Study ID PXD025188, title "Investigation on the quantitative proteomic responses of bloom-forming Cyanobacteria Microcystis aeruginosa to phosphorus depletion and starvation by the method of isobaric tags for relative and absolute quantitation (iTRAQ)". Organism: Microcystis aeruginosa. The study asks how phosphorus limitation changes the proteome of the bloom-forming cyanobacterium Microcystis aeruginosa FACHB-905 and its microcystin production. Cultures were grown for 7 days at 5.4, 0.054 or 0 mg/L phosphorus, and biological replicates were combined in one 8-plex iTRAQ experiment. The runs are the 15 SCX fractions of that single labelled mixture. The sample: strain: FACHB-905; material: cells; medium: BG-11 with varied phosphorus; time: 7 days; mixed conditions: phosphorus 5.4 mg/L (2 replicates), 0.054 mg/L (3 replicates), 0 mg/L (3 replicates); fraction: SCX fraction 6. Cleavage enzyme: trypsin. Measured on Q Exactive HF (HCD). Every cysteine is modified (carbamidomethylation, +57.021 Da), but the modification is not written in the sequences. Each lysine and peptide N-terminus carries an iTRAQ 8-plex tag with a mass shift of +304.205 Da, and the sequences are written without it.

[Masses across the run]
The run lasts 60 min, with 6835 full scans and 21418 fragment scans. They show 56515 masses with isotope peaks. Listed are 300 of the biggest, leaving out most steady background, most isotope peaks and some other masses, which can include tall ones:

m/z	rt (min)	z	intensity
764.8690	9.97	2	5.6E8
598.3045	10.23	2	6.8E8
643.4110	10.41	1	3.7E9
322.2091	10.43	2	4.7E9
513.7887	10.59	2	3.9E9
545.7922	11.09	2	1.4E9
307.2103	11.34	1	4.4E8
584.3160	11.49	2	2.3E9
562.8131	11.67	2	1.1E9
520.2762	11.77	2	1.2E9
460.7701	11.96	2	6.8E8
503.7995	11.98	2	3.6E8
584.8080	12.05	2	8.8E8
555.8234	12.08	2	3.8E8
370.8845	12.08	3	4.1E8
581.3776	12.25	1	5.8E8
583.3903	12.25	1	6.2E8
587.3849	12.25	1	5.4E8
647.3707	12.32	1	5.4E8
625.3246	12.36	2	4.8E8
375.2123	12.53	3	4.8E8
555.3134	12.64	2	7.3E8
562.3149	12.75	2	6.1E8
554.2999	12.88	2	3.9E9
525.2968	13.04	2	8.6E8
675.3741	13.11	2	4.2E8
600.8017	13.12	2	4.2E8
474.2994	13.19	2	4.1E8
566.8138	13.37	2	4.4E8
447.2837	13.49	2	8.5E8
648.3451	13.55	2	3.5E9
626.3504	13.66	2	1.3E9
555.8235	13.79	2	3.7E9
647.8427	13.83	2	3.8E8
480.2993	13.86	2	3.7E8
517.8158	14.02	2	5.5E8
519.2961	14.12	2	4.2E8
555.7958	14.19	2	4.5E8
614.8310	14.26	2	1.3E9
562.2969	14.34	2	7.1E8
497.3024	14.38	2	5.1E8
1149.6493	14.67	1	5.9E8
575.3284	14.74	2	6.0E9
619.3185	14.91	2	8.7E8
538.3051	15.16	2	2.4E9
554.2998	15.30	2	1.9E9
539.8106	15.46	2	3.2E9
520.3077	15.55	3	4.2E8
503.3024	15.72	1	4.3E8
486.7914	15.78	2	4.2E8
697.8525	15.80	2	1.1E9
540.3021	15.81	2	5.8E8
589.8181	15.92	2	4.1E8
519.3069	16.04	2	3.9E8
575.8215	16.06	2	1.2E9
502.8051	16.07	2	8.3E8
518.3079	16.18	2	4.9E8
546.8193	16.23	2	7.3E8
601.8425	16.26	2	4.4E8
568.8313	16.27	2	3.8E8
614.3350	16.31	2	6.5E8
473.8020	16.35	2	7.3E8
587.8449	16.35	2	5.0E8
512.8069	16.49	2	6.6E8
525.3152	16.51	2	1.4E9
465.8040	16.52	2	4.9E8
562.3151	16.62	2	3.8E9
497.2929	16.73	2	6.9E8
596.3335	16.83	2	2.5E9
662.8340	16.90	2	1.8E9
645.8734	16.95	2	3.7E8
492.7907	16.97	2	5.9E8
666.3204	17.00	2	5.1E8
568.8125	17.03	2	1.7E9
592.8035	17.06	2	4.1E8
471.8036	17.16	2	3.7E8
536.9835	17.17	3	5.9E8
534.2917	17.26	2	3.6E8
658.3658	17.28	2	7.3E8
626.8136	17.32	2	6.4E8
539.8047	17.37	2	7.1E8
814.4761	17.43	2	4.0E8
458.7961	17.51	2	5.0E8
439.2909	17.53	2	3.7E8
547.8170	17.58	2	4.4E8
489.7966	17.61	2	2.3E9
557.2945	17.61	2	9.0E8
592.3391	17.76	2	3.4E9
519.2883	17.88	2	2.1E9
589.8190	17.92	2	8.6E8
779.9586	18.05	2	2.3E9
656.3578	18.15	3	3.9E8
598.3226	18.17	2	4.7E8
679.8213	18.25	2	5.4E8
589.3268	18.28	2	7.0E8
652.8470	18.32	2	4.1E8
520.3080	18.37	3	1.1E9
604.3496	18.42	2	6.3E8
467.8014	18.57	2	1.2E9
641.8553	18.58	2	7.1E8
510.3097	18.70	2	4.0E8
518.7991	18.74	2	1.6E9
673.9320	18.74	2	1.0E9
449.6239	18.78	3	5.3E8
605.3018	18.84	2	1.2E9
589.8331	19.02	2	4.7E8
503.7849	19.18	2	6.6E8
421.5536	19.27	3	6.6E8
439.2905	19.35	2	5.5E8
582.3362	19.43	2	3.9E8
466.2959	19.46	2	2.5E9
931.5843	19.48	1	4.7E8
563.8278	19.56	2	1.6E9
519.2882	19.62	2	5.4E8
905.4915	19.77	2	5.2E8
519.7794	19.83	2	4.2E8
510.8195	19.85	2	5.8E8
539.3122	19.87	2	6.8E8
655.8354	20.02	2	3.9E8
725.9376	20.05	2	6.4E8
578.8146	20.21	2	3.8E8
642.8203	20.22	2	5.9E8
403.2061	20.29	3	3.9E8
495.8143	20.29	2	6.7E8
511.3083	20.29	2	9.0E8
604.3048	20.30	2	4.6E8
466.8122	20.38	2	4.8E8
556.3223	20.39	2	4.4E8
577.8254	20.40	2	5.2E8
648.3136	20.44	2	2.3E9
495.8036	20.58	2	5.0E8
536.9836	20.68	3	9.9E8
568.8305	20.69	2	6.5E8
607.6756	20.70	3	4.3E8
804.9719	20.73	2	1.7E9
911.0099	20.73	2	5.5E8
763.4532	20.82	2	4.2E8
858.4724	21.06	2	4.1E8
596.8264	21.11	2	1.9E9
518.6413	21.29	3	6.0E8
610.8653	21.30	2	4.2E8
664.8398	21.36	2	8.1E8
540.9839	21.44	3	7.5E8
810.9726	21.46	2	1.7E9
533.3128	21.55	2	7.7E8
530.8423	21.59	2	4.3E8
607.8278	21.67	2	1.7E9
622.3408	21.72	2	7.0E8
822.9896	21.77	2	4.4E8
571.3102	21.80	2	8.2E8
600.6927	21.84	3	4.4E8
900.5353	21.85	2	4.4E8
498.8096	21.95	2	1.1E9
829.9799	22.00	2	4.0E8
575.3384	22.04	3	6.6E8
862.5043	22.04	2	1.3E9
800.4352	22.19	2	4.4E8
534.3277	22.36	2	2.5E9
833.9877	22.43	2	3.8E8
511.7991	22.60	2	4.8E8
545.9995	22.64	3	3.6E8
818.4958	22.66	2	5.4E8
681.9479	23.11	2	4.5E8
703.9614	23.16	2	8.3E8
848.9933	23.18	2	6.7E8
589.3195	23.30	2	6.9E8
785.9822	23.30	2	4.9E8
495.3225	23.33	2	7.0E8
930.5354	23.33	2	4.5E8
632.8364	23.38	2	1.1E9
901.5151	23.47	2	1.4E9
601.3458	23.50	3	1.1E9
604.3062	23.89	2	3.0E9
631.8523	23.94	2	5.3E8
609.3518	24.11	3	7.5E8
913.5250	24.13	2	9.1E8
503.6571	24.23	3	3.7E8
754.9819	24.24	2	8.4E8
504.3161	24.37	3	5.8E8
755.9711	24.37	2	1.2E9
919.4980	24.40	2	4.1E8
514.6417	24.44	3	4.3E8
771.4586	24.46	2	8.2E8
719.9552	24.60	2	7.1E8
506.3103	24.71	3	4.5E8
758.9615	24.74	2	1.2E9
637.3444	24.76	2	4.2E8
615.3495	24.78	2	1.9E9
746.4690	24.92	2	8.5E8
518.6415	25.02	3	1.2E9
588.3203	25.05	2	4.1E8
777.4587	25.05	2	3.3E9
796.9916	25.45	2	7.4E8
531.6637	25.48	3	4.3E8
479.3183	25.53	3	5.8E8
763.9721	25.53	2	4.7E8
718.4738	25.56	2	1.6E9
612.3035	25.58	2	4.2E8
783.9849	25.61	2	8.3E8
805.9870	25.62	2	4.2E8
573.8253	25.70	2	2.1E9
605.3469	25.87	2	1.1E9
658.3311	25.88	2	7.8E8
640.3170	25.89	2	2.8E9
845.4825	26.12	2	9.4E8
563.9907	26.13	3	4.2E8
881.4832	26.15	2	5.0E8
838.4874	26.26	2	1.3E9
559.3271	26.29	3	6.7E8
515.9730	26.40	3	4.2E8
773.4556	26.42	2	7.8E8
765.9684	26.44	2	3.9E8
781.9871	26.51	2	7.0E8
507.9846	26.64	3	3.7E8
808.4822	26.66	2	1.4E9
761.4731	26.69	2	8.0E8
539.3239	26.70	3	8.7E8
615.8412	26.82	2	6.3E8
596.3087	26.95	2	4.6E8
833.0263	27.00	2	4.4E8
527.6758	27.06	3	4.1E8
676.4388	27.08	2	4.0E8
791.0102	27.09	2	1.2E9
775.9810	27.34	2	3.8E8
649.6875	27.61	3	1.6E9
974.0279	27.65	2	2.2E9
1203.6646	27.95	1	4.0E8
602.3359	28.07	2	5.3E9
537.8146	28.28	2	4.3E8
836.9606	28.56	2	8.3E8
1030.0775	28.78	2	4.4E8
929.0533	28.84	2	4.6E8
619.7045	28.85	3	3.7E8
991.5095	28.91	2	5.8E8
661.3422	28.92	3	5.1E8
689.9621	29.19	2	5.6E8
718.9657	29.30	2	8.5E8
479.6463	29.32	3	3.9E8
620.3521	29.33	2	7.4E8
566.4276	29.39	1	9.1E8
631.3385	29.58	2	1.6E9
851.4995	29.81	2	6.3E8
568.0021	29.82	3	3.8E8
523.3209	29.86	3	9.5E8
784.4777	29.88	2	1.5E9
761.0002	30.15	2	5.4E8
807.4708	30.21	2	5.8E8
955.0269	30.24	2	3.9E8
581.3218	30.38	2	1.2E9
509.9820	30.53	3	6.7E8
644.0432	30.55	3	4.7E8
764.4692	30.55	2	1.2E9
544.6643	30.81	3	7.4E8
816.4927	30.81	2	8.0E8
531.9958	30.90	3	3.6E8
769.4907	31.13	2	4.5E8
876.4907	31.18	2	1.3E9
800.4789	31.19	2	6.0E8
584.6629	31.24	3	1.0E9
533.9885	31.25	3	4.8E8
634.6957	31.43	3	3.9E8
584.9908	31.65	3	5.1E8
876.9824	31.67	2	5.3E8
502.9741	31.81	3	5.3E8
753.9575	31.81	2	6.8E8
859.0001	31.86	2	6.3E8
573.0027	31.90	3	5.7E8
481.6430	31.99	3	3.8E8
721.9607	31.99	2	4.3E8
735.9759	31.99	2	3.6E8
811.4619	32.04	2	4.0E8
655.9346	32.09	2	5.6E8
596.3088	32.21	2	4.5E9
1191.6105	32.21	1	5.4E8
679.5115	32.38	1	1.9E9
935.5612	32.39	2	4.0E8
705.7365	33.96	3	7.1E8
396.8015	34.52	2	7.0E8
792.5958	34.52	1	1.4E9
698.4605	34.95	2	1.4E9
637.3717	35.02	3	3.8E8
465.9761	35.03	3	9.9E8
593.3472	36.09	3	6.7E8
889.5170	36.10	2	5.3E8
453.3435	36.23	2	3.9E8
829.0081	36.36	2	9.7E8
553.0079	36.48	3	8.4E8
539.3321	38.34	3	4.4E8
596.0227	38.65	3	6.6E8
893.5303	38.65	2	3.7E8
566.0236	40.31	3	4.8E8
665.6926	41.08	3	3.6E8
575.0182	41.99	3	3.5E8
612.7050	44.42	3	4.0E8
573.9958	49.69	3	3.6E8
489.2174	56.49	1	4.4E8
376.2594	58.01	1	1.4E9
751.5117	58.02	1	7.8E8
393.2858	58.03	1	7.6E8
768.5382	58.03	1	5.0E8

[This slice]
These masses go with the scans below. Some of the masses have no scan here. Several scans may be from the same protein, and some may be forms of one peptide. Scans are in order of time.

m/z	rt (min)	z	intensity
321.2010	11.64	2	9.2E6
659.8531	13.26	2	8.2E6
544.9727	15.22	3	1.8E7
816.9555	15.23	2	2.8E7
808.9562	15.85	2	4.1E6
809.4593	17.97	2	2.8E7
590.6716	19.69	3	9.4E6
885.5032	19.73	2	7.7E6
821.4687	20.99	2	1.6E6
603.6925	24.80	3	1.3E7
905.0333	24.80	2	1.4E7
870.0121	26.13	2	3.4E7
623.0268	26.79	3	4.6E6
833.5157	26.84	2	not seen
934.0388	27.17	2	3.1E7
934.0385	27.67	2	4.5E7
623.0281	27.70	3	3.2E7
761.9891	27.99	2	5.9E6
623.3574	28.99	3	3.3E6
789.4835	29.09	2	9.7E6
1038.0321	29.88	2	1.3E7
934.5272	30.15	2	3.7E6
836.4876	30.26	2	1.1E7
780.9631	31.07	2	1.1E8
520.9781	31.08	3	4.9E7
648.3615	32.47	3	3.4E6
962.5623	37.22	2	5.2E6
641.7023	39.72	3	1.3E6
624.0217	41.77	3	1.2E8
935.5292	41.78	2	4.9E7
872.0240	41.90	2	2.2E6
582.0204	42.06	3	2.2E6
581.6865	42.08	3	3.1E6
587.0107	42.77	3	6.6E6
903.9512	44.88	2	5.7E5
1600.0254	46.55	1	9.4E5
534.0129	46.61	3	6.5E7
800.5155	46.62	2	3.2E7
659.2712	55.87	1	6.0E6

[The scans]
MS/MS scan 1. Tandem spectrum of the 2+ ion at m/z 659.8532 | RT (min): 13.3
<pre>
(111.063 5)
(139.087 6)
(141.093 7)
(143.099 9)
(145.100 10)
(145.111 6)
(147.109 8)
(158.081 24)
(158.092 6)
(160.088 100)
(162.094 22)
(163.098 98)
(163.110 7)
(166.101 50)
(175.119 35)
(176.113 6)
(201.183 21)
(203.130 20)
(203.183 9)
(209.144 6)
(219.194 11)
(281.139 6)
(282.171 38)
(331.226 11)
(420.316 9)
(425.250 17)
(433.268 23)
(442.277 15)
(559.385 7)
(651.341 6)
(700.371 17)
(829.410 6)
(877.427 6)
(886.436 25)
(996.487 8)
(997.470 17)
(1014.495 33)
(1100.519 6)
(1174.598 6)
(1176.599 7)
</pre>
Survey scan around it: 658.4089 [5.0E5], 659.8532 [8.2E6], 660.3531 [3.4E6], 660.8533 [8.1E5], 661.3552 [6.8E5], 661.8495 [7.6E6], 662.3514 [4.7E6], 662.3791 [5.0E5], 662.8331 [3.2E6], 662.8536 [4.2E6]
Rank 1: QGEGNSPGLR
Certainty: very strong, 99%
Assignments: y1 (175.119), y4 (442.277), y7 (700.371), y8 (829.410), y9 (886.436), b1 (433.268), b6 (877.427), y1-17 (158.092), y4-17 (425.250), parent-17(2+) (651.341)

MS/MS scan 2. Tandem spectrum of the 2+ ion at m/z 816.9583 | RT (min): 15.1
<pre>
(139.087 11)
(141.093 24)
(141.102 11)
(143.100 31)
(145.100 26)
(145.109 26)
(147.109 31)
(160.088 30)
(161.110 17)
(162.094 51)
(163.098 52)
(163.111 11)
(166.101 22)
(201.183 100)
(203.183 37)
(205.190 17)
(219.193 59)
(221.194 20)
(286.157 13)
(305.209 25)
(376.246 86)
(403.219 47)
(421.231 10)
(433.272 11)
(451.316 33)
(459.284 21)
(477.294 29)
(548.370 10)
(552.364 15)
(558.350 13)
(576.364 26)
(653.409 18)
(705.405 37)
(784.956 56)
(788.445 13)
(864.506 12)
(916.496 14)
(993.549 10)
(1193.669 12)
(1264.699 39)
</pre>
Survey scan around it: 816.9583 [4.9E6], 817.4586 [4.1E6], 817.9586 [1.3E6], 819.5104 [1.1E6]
Rank 1: ATVEM[Oxidation]QTTK
Certainty: very strong, 99%
Assignments: y1 (451.316), y2 (552.364), y3 (653.409), b1 (376.246), b2 (477.294), b3 (576.364), b4 (705.405), y5-64 (864.506), y6-64 (993.549), y8-64 (1193.669), b2-18 (459.284), b3-18 (558.350), b5-64 (788.445), b6-64 (916.496), a3 (548.370), parent-64(2+) (784.956), cleaved tag (305.209)

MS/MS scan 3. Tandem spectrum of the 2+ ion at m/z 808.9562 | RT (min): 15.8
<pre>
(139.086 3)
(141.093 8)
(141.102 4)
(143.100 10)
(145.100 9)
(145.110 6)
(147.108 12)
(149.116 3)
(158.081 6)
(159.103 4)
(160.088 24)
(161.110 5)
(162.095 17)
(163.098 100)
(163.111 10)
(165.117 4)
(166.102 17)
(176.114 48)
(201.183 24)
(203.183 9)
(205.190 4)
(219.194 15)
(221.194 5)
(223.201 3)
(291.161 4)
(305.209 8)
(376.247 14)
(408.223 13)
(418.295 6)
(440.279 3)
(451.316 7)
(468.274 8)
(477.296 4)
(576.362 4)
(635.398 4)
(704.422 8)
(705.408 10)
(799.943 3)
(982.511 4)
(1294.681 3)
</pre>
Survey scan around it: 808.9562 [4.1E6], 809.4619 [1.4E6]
Relative to scan 2, the neutral mass is about 16.00 Da lighter. The peaks in common include scan 2's b1, b2, b3, b4 and y1.
Rank 1: ATVEMQTTK
Certainty: strong, 90%
Assignments: y1 (451.316), b1 (376.247), b2 (477.296), b3 (576.362), b4 (705.408), y3-18 (635.398), parent-18(2+) (799.943), cleaved tag (305.209)

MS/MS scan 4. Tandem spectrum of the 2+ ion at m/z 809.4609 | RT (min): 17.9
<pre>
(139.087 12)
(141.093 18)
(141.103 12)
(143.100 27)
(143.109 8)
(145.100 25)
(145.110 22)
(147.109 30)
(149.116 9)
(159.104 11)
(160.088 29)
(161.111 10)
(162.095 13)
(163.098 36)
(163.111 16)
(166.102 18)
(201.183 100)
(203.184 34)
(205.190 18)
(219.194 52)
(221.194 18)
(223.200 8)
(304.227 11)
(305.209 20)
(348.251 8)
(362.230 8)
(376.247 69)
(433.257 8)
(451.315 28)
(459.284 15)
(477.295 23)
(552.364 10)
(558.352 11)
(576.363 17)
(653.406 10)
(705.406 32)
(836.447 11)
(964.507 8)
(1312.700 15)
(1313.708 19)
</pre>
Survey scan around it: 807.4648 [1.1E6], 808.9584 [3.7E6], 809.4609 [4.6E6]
Rank 1: ATVEMQTTK picked at isotope +1
Certainty: very strong, 99%
Assignments: y1 (451.315), y2 (552.364), y3 (653.406), b1 (376.247), b2 (477.295), b3 (576.363), b4 (705.406), b5 (836.447), b6 (964.507), b2-18 (459.284), b3-18 (558.352), a1 (348.251), cleaved tag (305.209)

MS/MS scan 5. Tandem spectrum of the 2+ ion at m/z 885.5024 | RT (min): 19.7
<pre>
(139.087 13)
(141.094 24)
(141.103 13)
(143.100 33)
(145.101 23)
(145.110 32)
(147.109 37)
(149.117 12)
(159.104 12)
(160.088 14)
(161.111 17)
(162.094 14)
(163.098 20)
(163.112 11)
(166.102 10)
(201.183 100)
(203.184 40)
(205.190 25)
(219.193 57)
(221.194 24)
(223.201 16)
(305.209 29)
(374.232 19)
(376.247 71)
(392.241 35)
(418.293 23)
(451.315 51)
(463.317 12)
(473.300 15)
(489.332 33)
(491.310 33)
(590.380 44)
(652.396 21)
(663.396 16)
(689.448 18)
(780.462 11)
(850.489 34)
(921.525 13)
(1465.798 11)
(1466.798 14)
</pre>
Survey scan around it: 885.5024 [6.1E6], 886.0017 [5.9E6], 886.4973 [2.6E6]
Rank 1: SVVVCAPTGSGK
Certainty: very strong, 99%
Assignments: y1 (451.315), y4 (652.396), y6 (850.489), y7 (921.525), b1 (392.241), b2 (491.310), b3 (590.380), b4 (689.448), b2-18 (473.300), a2 (463.317), cleaved tag (305.209)

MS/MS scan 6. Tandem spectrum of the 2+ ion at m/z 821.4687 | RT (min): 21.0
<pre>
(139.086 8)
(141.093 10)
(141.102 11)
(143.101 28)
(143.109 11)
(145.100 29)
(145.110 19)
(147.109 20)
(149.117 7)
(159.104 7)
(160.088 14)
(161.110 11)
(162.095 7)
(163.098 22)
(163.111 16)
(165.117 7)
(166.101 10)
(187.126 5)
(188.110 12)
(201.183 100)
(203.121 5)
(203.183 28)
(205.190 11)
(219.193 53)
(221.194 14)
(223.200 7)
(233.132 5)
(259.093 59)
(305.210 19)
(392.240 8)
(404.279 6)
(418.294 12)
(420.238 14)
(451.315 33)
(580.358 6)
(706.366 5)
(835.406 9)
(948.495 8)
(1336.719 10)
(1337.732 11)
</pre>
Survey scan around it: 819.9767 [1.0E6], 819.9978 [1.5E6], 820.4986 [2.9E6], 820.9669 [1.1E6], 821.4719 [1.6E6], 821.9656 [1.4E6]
Rank 1: SQGEELIEK picked at isotope +1
Certainty: strong, 90%
Assignments: y1 (451.315), y2 (580.358), b1 (392.240), b4 (706.366), b5 (835.406), b6 (948.495), cleaved tag (305.210)

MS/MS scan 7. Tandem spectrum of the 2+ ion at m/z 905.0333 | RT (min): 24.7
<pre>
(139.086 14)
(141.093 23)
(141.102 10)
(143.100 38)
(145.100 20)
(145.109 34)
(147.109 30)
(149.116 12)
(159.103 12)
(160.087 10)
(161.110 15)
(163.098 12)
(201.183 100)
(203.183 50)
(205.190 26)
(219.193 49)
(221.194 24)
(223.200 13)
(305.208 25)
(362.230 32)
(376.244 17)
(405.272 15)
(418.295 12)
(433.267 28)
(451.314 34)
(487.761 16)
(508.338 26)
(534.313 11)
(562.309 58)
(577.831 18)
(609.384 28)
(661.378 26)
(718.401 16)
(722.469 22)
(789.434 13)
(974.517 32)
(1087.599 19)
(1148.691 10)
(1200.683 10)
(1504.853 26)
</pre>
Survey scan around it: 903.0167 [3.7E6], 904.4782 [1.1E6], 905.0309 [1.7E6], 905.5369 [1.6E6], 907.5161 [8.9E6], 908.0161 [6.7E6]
Rank 1: GAEVGANAILTGK
Certainty: very strong, 99%
Assignments: y1 (451.314), y2 (508.338), y3 (609.384), y4 (722.469), y9 (1148.691), b1 (362.230), b2 (433.267), b3 (562.309), b4 (661.378), b5 (718.401), b6 (789.434), b8 (974.517), b9 (1087.599), b10 (1200.683), a2 (405.272), a3 (534.313), cleaved tag (305.208)

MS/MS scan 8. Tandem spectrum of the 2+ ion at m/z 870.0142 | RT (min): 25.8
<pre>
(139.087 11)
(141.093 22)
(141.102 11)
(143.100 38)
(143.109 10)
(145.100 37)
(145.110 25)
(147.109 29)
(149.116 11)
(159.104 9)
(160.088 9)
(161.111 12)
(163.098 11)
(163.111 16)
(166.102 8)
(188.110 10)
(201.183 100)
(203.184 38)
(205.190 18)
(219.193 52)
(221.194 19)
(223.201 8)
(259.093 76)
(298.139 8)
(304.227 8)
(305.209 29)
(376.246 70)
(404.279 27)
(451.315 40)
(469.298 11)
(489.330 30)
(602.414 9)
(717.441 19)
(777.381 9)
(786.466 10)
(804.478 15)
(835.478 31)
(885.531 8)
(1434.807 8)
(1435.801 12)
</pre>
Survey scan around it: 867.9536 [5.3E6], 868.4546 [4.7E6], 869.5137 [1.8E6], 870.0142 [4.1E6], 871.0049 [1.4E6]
Rank 1: AILDSVPEASK picked at isotope +1
Certainty: very strong, 99%
Assignments: y1 (451.315), y5 (835.478), b1 (376.246), b2 (489.330), b3 (602.414), b4 (717.441), b5 (804.478), b5-18 (786.466), b6-18 (885.531), int. PEA (298.139), cleaved tag (305.209)

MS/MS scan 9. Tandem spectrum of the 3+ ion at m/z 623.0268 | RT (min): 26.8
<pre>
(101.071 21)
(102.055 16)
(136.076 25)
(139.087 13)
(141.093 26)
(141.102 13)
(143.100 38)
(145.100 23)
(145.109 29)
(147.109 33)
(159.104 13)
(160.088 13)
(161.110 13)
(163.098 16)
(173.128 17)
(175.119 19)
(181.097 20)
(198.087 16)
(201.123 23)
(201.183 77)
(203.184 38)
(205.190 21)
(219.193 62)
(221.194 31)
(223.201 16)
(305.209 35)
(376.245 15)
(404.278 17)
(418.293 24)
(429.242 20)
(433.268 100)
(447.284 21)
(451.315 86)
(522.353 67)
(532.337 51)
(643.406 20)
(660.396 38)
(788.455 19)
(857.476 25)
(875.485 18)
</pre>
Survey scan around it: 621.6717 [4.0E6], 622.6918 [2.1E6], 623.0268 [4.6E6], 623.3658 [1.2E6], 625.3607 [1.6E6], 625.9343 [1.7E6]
Rank 1: QVQQSIEDIAK
Certainty: very strong, 99%
Assignments: y1 (451.315), y2 (522.353), b1 (433.268), b2 (532.337), b3 (660.396), b4 (788.455), b5 (875.485), b5-18 (857.476), immonium Q (101.071), immonium E (102.055), cleaved tag (305.209)

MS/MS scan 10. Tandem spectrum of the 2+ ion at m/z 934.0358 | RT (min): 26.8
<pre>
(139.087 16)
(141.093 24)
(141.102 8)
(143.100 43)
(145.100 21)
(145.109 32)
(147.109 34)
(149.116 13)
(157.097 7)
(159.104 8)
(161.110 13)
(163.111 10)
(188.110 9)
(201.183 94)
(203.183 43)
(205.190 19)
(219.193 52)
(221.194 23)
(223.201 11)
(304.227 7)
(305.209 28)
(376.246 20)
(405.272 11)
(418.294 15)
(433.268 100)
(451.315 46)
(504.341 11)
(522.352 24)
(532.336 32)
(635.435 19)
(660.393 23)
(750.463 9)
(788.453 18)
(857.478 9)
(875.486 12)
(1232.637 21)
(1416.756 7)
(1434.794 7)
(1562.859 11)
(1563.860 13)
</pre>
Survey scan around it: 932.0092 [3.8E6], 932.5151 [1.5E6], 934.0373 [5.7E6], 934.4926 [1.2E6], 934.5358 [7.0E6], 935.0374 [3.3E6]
Same neutral mass as scan 9, in a different charge state and at about the same time. The peaks in common include scan 9's b1, b2, b3, b4, b5, y1 and y2.
Rank 1: QVQQSIEDIAK
Certainty: very strong, 99%
Assignments: y1 (451.315), y2 (522.352), y3 (635.435), y4 (750.463), y10 (1434.794), b1 (433.268), b2 (532.336), b3 (660.393), b4 (788.453), b5 (875.486), b8 (1232.637), b10 (1416.756), b5-18 (857.478), a1 (405.272), a2 (504.341), cleaved tag (305.209)

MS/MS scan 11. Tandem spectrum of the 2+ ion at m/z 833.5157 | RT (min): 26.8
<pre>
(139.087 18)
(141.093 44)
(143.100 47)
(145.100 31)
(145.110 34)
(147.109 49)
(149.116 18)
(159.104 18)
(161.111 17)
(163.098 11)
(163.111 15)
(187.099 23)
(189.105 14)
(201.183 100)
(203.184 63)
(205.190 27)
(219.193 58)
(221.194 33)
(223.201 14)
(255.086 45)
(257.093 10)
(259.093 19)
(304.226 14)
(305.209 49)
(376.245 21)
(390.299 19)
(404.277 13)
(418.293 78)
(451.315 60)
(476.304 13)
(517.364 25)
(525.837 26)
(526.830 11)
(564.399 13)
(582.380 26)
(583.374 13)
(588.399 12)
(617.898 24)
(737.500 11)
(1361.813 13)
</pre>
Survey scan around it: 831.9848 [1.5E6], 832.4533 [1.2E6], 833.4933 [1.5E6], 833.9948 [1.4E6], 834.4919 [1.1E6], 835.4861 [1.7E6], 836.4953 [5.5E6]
Rank 1: IVAQDSALIK
Certainty: very strong, 98%
Assignments: y1 (451.315), y2 (564.399), b1 (418.293), b2 (517.364), b3 (588.399), a1 (390.299), cleaved tag (305.209)

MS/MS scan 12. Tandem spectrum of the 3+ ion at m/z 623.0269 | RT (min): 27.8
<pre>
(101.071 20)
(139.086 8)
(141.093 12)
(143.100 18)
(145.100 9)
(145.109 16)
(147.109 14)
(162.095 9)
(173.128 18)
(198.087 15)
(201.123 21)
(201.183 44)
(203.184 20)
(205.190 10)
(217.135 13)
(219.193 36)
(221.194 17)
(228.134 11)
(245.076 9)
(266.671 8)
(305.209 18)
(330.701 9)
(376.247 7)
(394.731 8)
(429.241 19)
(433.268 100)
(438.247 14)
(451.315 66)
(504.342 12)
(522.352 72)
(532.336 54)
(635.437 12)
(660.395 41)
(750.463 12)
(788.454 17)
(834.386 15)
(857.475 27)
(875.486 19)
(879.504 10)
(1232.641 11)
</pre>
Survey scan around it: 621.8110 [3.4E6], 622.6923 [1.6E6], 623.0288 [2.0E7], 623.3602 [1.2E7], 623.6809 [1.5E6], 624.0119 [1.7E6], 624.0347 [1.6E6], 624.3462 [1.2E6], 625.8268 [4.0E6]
Same precursor as scan 9. Recurring here: that scan's b1, b2, b3, b4, b5, y1 and y2.
Rank 1: QVQQSIEDIAK
Certainty: very strong, 99%
Assignments: y1 (451.315), y2 (522.352), y3 (635.437), y4 (750.463), y5 (879.504), b1 (433.268), b2 (532.336), b3 (660.395), b4 (788.454), b5 (875.486), b8 (1232.641), b5-18 (857.475), a2 (504.342), int. SI-28 (173.128), int. SI (201.123), int. VQ (228.134), int. ED (245.076), immonium Q (101.071), cleaved tag (305.209)

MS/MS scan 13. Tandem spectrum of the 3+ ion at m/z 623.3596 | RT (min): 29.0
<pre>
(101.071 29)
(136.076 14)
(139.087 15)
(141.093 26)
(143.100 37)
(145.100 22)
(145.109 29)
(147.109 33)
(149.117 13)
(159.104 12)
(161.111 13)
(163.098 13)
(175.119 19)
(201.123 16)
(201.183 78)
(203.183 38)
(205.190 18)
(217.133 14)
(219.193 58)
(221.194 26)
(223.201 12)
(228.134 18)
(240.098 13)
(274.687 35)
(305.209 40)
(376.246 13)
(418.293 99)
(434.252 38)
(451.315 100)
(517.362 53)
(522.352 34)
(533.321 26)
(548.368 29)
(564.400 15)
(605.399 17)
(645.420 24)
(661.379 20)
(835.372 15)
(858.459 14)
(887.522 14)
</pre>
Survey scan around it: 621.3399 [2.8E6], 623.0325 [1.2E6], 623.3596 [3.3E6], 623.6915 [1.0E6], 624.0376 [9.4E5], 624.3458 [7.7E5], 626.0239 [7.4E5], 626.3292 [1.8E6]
Against scan 12, the neutral mass is about 1.00 Da heavier. The peaks in common include that scan's y1 and y2. Shifted by that mass: scan 12's b2 to 533.321, b3 to 661.379.
Rank 1: Q[Deamidated]VQQSIEDIAK
Certainty: very strong, 99%
Assignments: y1 (451.315), y2 (522.352), b1 (434.252), b2 (533.321), b3 (661.379), b5-18 (858.459), immonium Q (101.071), cleaved tag (305.209)

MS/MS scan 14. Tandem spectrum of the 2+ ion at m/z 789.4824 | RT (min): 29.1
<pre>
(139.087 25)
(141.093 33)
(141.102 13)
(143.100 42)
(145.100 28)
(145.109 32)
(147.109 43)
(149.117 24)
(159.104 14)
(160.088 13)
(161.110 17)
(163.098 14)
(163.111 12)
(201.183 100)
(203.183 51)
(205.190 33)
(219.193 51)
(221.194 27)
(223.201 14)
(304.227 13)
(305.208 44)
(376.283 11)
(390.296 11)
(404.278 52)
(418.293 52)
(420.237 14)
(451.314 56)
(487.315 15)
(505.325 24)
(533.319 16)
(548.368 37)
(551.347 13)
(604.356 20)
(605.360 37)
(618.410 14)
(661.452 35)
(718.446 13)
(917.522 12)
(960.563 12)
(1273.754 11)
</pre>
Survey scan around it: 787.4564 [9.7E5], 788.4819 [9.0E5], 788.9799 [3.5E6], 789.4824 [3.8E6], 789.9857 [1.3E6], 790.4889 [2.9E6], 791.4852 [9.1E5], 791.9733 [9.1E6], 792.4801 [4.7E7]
Rank 1: VFYTTPLK picked at isotope +1
Certainty: strong, 90%
Assignments: y1 (451.314), y3 (661.452), b1 (404.278), b2 (551.347), a1 (376.283)

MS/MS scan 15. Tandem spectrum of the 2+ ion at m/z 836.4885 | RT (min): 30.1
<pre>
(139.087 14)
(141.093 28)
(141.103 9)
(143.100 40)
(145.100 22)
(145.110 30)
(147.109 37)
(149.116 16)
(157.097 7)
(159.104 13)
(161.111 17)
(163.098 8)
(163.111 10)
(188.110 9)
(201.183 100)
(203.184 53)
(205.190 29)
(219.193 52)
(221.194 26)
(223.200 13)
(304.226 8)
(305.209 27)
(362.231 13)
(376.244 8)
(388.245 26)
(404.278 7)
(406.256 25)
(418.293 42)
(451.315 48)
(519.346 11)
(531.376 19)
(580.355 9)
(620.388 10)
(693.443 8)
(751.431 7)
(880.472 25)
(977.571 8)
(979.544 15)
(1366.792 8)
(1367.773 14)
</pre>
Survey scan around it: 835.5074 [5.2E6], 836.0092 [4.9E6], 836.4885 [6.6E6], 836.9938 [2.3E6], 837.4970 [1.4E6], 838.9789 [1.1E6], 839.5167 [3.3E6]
Rank 1: TITMEVLEK
Certainty: very strong, 99%
Assignments: y1 (451.315), y2 (580.355), y3 (693.443), b1 (406.256), b2 (519.346), b3 (620.388), b4 (751.431), b5 (880.472), b6 (979.544), y4-17(2+) (388.245), cleaved tag (305.209)

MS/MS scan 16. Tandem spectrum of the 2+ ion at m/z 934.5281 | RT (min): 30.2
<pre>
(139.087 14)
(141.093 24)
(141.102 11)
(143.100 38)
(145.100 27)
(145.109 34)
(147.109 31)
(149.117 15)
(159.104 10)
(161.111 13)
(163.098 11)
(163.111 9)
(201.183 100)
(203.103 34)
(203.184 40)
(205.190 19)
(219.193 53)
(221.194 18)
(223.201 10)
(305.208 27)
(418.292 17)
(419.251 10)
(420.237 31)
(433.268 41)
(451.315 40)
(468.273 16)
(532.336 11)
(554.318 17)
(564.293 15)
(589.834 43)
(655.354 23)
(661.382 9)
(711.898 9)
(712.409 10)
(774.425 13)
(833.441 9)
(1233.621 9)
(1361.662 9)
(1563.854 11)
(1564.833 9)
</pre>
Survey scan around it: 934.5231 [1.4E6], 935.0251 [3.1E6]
Relative to scan 12, the neutral mass is about 0.98 Da heavier. The peaks in common include that scan's b1, b2 and y1. Shifted by that mass: that scan's b3 to 661.382, b8 to 1233.621.
Rank 1: QVQ[Deamidated]QSIEDIAK
Certainty: weak, 60%
Also possible: none of these - weak, 40%
Assignments: y1 (451.315), b1 (433.268), b2 (532.336), b3 (661.382), b8 (1233.621), cleaved tag (305.208)

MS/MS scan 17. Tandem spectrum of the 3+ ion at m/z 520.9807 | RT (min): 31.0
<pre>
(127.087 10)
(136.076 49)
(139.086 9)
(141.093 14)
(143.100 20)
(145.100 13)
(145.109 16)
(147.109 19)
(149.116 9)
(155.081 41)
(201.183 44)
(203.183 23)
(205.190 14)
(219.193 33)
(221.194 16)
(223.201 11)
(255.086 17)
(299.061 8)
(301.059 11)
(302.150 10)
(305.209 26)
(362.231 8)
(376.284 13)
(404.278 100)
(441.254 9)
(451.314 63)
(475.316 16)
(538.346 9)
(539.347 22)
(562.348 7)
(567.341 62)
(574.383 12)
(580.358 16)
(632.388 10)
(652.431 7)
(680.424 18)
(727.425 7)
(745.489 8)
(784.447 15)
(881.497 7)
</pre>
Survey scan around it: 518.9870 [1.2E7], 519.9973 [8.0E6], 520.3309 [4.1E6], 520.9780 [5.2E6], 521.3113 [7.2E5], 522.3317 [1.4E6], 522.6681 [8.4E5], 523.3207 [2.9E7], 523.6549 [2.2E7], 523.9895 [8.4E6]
Rank 1: VYLPGFEK
Certainty: very strong, 99%
Assignments: y1 (451.314), y2 (580.358), y3 (727.425), y4 (784.447), y5 (881.497), y5(2+) (441.254), b1 (404.278), b2 (567.341), b3 (680.424), y2-18 (562.348), a1 (376.284), a2 (539.347), a3 (652.431), int. PG-28 (127.087), int. PG (155.081), int. PGF (302.150), immonium Y (136.076), cleaved tag (305.209)

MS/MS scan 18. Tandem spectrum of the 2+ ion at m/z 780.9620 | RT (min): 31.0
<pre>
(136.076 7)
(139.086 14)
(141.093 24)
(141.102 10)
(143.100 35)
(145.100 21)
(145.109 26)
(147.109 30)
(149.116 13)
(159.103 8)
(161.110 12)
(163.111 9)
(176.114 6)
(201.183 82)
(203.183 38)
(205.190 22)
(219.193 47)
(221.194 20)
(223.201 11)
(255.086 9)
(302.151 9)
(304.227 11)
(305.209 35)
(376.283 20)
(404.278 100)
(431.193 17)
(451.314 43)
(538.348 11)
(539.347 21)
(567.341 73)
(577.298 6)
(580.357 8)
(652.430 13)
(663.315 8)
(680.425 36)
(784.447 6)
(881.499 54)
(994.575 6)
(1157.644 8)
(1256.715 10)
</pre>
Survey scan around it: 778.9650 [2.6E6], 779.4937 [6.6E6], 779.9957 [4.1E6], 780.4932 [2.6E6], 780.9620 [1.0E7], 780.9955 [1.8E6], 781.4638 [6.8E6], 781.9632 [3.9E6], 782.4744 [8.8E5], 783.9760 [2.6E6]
The same neutral mass as scan 17, in a different charge state and at about the same time. Shared peaks include scan 17's b1, b2, b3, y1, y2, y4 and y5.
Rank 1: VYLPGFEK
Certainty: very strong, 99%
Assignments: y1 (451.314), y2 (580.357), y4 (784.447), y5 (881.499), y6 (994.575), y7 (1157.644), b1 (404.278), b2 (567.341), b3 (680.425), a1 (376.283), a2 (539.347), a3 (652.430), int. PGF (302.151), int. PGFE (431.193), immonium Y (136.076), cleaved tag (305.209)

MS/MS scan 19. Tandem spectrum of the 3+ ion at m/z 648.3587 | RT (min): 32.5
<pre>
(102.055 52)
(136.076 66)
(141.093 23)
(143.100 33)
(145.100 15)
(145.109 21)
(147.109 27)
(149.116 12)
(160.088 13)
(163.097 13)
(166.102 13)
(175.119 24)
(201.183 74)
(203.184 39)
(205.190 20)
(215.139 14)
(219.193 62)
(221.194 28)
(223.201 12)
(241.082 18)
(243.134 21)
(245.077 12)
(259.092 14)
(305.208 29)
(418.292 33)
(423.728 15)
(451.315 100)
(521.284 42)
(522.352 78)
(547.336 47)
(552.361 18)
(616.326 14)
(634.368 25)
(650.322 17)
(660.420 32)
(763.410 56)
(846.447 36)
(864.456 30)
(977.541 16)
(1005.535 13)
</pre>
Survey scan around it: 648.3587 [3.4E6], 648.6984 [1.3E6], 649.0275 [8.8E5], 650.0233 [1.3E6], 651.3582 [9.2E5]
Rank 1: TDLETLEESVAK
Certainty: strong, 90%
Assignments: y1 (451.315), y2 (522.352), b2 (521.284), b3 (634.368), b4 (763.410), b5 (864.456), b6 (977.541), b5-18 (846.447), immonium E (102.055), cleaved tag (305.208)

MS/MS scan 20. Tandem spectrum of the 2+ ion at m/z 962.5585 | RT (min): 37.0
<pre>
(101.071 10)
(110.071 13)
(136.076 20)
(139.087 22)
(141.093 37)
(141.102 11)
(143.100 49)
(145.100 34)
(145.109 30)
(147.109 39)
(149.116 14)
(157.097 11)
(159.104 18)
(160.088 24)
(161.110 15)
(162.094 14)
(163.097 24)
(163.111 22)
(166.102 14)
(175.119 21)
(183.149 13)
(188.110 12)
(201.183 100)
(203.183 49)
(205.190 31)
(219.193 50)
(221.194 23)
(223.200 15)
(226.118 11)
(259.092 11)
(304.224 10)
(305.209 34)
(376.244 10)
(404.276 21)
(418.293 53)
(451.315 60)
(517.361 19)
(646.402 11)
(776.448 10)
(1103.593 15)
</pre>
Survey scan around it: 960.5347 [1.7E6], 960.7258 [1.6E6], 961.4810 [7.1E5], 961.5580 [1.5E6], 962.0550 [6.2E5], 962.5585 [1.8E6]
Rank 1: no confident match

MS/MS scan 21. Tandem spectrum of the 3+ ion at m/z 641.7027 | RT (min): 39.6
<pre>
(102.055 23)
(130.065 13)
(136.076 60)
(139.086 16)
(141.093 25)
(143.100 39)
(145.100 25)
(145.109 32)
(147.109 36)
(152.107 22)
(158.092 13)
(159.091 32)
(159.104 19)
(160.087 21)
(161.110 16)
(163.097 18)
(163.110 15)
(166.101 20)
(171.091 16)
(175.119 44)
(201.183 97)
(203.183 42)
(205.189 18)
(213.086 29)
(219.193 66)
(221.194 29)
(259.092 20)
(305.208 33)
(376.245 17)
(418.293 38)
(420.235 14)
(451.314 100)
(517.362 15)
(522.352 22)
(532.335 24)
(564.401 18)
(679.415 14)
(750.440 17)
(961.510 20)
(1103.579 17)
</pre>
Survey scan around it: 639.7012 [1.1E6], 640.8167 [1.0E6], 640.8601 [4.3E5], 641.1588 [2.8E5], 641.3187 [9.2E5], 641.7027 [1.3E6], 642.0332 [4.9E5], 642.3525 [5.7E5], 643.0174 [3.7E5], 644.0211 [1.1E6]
Rank 1: LVEEAN[Deamidated]AAINAAK
Certainty: strong, 95%
Assignments: y1 (451.314), y2 (522.352), b1 (418.293), b2 (517.362), b6 (961.510), b8 (1103.579), immonium E (102.055), cleaved tag (305.208)

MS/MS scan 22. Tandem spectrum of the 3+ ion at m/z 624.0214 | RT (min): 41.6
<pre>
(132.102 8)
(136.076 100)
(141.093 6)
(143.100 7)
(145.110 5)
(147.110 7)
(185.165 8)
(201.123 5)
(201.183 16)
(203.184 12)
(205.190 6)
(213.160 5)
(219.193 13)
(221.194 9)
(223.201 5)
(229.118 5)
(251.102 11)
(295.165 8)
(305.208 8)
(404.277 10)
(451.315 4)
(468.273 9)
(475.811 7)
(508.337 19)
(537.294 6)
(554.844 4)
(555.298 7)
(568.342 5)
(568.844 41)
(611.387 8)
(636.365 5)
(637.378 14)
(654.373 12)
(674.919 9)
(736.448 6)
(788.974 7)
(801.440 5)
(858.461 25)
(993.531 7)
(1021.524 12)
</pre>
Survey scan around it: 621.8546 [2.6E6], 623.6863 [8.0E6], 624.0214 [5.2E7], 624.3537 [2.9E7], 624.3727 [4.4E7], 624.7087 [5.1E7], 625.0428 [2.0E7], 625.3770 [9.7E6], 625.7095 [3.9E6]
Rank 1: YSVFGYLVQ[Deamidated]GK
Certainty: very strong, 99%
Assignments: y1 (451.315), y2 (508.337), y3 (637.378), y4 (736.448), b1 (468.273), b3 (654.373), b4 (801.440), b5 (858.461), b6 (1021.524), b2-18 (537.294), b3-18 (636.365), a6 (993.531), int. LV-28 (185.165), int. VQ[Deamidated]-28 (201.123), int. LV (213.160), int. VQ[Deamidated] (229.118), immonium Y (136.076), cleaved tag (305.208)

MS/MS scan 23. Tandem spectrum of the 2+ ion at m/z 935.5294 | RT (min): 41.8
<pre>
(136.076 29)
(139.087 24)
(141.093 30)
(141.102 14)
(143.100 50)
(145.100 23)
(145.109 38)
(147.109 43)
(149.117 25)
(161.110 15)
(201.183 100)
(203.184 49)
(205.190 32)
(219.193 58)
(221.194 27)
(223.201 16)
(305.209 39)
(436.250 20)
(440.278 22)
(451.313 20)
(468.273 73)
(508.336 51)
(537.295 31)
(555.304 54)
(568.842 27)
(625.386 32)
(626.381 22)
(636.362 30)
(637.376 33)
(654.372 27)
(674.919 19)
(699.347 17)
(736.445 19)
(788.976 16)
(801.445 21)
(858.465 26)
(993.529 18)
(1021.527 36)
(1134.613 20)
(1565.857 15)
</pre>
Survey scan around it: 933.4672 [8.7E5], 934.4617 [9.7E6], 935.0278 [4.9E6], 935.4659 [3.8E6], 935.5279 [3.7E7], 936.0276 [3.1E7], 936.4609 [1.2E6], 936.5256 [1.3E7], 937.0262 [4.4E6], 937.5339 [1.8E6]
The same neutral mass as scan 22, in a different charge state and at about the same time. The peaks in common include that scan's b3, b4, b5, b6, y1, y2, y3 and y4.
Rank 1: YSVFGYLVQ[Deamidated]GK
Certainty: very strong, 99%
Assignments: y1 (451.313), y2 (508.336), y3 (637.376), y4 (736.445), b1 (468.273), b2 (555.304), b3 (654.372), b4 (801.445), b5 (858.465), b6 (1021.527), b7 (1134.613), b2-18 (537.295), b3-18 (636.362), a1 (440.278), a3 (626.381), a6 (993.529), immonium Y (136.076), cleaved tag (305.209)

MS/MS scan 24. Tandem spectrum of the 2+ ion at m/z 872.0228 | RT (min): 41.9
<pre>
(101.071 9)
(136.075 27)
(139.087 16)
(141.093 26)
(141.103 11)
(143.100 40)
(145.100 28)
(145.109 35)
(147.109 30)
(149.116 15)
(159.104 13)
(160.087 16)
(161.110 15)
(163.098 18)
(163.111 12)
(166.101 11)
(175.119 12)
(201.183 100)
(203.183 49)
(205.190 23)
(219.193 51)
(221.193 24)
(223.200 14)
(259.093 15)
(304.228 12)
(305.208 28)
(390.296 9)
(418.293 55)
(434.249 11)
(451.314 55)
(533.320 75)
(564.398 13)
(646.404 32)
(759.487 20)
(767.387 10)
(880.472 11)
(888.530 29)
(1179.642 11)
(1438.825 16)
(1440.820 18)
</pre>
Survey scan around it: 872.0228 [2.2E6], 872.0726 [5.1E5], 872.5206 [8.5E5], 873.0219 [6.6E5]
Rank 1: LDLLEYQLK
Certainty: very strong, 99%
Assignments: y1 (451.314), y2 (564.398), b1 (418.293), b2 (533.320), b3 (646.404), b4 (759.487), b5 (888.530), b7 (1179.642), a1 (390.296), immonium Q (101.071), immonium Y (136.075), cleaved tag (305.208)

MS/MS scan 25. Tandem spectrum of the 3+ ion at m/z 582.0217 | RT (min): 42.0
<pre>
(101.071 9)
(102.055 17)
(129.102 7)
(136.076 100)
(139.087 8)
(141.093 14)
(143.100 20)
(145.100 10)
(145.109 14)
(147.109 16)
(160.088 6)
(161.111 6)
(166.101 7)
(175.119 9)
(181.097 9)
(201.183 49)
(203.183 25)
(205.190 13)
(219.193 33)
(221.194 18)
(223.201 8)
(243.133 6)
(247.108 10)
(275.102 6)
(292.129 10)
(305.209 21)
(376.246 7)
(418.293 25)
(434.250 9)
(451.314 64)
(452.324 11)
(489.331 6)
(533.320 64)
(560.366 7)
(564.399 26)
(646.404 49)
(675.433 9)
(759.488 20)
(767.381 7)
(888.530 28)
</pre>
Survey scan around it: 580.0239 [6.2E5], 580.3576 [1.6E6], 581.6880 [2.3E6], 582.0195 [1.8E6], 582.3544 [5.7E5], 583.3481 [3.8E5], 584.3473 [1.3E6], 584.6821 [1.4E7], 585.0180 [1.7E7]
Rank 1: LDLLEYQLK picked at isotope +1
Certainty: very strong, 99%
Assignments: y1 (451.314), y2 (564.399), b1 (418.293), b2 (533.320), b3 (646.404), b4 (759.488), b5 (888.530), y3-17 (675.433), int. LE (243.133), int. YQ (292.129), immonium Q (101.071), immonium E (102.055), immonium Y (136.076), cleaved tag (305.209)

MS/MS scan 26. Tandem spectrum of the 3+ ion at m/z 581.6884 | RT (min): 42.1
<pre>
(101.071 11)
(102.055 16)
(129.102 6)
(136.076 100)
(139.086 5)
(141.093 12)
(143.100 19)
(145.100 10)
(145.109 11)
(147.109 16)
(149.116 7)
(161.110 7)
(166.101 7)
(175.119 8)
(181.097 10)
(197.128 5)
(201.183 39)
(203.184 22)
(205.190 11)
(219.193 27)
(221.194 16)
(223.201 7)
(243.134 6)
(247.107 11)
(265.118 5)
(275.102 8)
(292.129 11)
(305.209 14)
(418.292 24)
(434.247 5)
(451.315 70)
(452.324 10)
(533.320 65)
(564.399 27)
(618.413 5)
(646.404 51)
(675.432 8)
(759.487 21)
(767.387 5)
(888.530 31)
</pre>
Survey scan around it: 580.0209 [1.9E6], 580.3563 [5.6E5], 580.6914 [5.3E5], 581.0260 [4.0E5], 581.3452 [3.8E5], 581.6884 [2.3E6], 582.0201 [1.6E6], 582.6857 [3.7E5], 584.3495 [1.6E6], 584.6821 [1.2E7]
Same neutral mass as scan 24, in a different charge state and at about the same time. Recurring here: that scan's b1, b2, b3, b4, b5, y1 and y2.
Rank 1: LDLLEYQLK
Certainty: very strong, 99%
Assignments: y1 (451.315), y2 (564.399), b1 (418.292), b2 (533.320), b3 (646.404), b4 (759.487), b5 (888.530), y3-17 (675.432), a3 (618.413), int. LE (243.134), int. YQ (292.129), immonium Q (101.071), immonium E (102.055), immonium Y (136.076), cleaved tag (305.209)

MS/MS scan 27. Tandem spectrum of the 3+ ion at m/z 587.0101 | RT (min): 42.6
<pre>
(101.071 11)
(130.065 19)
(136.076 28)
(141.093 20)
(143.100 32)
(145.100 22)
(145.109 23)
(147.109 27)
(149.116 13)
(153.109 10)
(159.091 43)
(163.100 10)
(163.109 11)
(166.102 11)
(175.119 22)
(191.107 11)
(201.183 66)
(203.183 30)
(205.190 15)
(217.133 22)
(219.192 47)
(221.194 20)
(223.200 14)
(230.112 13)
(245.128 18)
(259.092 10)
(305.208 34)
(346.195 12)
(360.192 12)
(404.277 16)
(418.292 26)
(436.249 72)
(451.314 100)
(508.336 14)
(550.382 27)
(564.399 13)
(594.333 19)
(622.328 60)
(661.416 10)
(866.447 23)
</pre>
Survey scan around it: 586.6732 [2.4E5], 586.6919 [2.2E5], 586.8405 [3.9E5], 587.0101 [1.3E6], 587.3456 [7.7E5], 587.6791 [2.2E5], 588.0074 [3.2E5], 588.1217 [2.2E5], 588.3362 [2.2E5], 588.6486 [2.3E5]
Rank 1: MWPFLTQVK picked at isotope +1
Certainty: very strong, 98%
Assignments: y1 (451.314), y2 (550.382), b1 (436.249), b2 (622.328), b4 (866.447), y3-17 (661.416), a2 (594.333), immonium Q (101.071), immonium W (159.091), cleaved tag (305.208)

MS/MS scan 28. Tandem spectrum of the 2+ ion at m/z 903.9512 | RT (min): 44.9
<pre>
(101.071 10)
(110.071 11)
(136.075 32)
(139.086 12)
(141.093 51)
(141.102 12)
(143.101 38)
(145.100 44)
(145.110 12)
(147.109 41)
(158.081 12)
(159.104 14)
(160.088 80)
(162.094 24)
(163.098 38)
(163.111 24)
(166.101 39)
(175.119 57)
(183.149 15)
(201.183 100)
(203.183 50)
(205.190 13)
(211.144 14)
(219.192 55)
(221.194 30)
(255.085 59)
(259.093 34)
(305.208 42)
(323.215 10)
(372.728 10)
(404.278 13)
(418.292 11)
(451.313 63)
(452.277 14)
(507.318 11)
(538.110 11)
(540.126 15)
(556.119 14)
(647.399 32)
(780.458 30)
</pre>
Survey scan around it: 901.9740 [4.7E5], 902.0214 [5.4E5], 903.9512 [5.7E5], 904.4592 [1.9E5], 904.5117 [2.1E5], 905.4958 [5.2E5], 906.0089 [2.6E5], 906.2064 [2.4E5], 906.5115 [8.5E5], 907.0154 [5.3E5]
Rank 1: no reliable match

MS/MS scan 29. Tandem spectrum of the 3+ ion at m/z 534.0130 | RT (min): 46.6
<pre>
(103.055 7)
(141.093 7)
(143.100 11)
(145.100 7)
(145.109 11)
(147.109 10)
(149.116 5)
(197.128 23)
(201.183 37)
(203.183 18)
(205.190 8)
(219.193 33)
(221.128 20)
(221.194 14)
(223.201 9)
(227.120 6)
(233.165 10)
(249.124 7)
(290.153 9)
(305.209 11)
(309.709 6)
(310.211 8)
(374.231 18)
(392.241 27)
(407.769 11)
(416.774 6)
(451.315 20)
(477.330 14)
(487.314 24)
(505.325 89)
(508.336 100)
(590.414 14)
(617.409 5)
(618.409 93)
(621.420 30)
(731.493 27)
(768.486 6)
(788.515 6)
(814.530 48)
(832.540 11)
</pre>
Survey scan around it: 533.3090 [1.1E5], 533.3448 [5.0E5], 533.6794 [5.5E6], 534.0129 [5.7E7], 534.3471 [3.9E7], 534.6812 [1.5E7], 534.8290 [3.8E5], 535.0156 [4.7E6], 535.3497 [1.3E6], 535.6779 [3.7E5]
Rank 1: SLILTFLGK
Certainty: very strong, 99%
Assignments: y1 (451.315), y2 (508.336), y3 (621.420), y4 (768.486), b1 (392.241), b2 (505.325), b3 (618.409), b4 (731.493), b5 (832.540), b2-18 (487.314), b5-18 (814.530), a2 (477.330), a3 (590.414), cleaved tag (305.209)

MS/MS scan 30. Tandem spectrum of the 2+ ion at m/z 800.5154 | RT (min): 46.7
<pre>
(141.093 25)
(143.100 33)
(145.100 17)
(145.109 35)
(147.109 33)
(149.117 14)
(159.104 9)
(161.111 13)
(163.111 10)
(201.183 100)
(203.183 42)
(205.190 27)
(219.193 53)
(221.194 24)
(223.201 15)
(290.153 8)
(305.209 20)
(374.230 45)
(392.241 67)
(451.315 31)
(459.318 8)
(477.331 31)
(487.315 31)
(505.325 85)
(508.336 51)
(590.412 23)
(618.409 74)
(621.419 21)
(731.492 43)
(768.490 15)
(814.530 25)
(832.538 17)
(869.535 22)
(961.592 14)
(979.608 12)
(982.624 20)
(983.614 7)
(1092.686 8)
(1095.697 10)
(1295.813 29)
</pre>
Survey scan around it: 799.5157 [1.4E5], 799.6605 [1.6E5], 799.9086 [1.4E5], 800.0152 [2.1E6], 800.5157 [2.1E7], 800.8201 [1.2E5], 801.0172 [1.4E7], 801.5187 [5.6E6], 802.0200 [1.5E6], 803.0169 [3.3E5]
The same neutral mass as scan 29, in a different charge state and at about the same time. Shared peaks include scan 29's b2, b3, b4, b5, y1, y2, y3 and y4.
Rank 1: SLILTFLGK
Certainty: very strong, 99%
Assignments: y1 (451.315), y2 (508.336), y3 (621.419), y4 (768.490), y5 (869.535), y6 (982.624), y7 (1095.697), b1 (392.241), b2 (505.325), b3 (618.409), b4 (731.492), b5 (832.538), b6 (979.608), b7 (1092.686), b2-18 (487.315), b5-18 (814.530), b6-18 (961.592), a2 (477.331), a3 (590.412), cleaved tag (305.209)

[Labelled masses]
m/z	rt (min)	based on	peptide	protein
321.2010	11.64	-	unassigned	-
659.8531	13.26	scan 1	QGEGNSPGLR	Putative helicase (B0JT78)
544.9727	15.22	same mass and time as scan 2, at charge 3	ATVEM[Oxidation]QTTK	peptidylprolyl isomerase (B0JTU3)
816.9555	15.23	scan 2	ATVEM[Oxidation]QTTK	peptidylprolyl isomerase (B0JTU3)
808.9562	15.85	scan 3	ATVEMQTTK	peptidylprolyl isomerase (B0JTU3)
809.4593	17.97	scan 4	ATVEMQTTK picked at isotope +1	peptidylprolyl isomerase (B0JTU3)
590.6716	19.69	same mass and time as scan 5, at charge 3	SVVVCAPTGSGK	Putative helicase (B0JT78)
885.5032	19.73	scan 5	SVVVCAPTGSGK	Putative helicase (B0JT78)
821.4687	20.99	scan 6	SQGEELIEK picked at isotope +1	peptidylprolyl isomerase (B0JTU3)
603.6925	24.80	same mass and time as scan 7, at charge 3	GAEVGANAILTGK	Orc1-like AAA ATPase domain-containing protein (B0JUI5)
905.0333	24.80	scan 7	GAEVGANAILTGK	Orc1-like AAA ATPase domain-containing protein (B0JUI5)
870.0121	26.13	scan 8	AILDSVPEASK picked at isotope +1	peptidylprolyl isomerase (B0JTU3)
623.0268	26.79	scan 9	QVQQSIEDIAK	peptidylprolyl isomerase (B0JTU3)
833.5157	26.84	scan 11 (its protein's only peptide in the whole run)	IVAQDSALIK	Protein kinase domain-containing protein (B0JXC0) (rests on one peptide)
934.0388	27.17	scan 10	QVQQSIEDIAK	peptidylprolyl isomerase (B0JTU3)
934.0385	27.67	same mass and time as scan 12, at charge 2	QVQQSIEDIAK	peptidylprolyl isomerase (B0JTU3)
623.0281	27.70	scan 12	QVQQSIEDIAK	peptidylprolyl isomerase (B0JTU3)
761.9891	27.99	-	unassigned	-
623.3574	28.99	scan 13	Q[Deamidated]VQQSIEDIAK	peptidylprolyl isomerase (B0JTU3)
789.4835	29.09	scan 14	VFYTTPLK picked at isotope +1	Putative helicase (B0JT78)
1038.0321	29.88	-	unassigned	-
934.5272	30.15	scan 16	QVQ[Deamidated]QSIEDIAK (uncertain)	peptidylprolyl isomerase (B0JTU3), if the peptide is right
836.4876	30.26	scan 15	TITMEVLEK	Orc1-like AAA ATPase domain-containing protein (B0JUI5)
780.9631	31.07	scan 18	VYLPGFEK	Anion-transporting ATPase (B0JG18)
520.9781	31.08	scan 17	VYLPGFEK	Anion-transporting ATPase (B0JG18)
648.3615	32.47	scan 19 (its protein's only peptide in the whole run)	TDLETLEESVAK	cysC (rests on one peptide)
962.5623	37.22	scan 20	unassigned	-
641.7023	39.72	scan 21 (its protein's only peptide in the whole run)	LVEEAN[Deamidated]AAINAAK	Uncharacterized protein (B0JUP4) (rests on one peptide)
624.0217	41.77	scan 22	YSVFGYLVQ[Deamidated]GK	peptidylprolyl isomerase (B0JTU3)
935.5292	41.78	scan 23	YSVFGYLVQ[Deamidated]GK	peptidylprolyl isomerase (B0JTU3)
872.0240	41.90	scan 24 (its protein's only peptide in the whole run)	LDLLEYQLK	recN (rests on one peptide)
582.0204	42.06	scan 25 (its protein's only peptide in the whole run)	LDLLEYQLK picked at isotope +1	recN (rests on one peptide)
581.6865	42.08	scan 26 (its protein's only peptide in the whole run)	LDLLEYQLK	recN (rests on one peptide)
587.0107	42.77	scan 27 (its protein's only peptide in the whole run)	MWPFLTQVK picked at isotope +1	phaC (rests on one peptide)
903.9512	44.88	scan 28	unassigned	-
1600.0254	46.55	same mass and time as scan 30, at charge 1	SLILTFLGK	Anion-transporting ATPase (B0JG18)
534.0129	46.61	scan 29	SLILTFLGK	Anion-transporting ATPase (B0JG18)
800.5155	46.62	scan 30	SLILTFLGK	Anion-transporting ATPase (B0JG18)
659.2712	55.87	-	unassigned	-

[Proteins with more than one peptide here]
- Scans 1, 5 and 14: 3 peptides of Putative helicase (MAE_13000, B0JT78). These scans cover residues 36-47, 65-72 and 874-883 of its 975 residues.
- Scans 2, 3, 4, 6, 8, 9, 10, 12, 13, 22 and 23: 5 peptides of peptidylprolyl isomerase (MAE_13090, B0JTU3). These scans cover residues 70-80, 107-126, 186-194 and 334-344 of its 372 residues. Scan 16 may belong here too.
- Scans 7 and 15: 2 peptides of Orc1-like AAA ATPase domain-containing protein (MAE_46110, B0JUI5). These scans cover residues 141-153 and 319-327 of its 413 residues.
- Scans 17, 18, 29 and 30: 2 peptides of Anion-transporting ATPase (MAE_22010, B0JG18). These scans cover residues 2-10 and 303-310 of its 358 residues.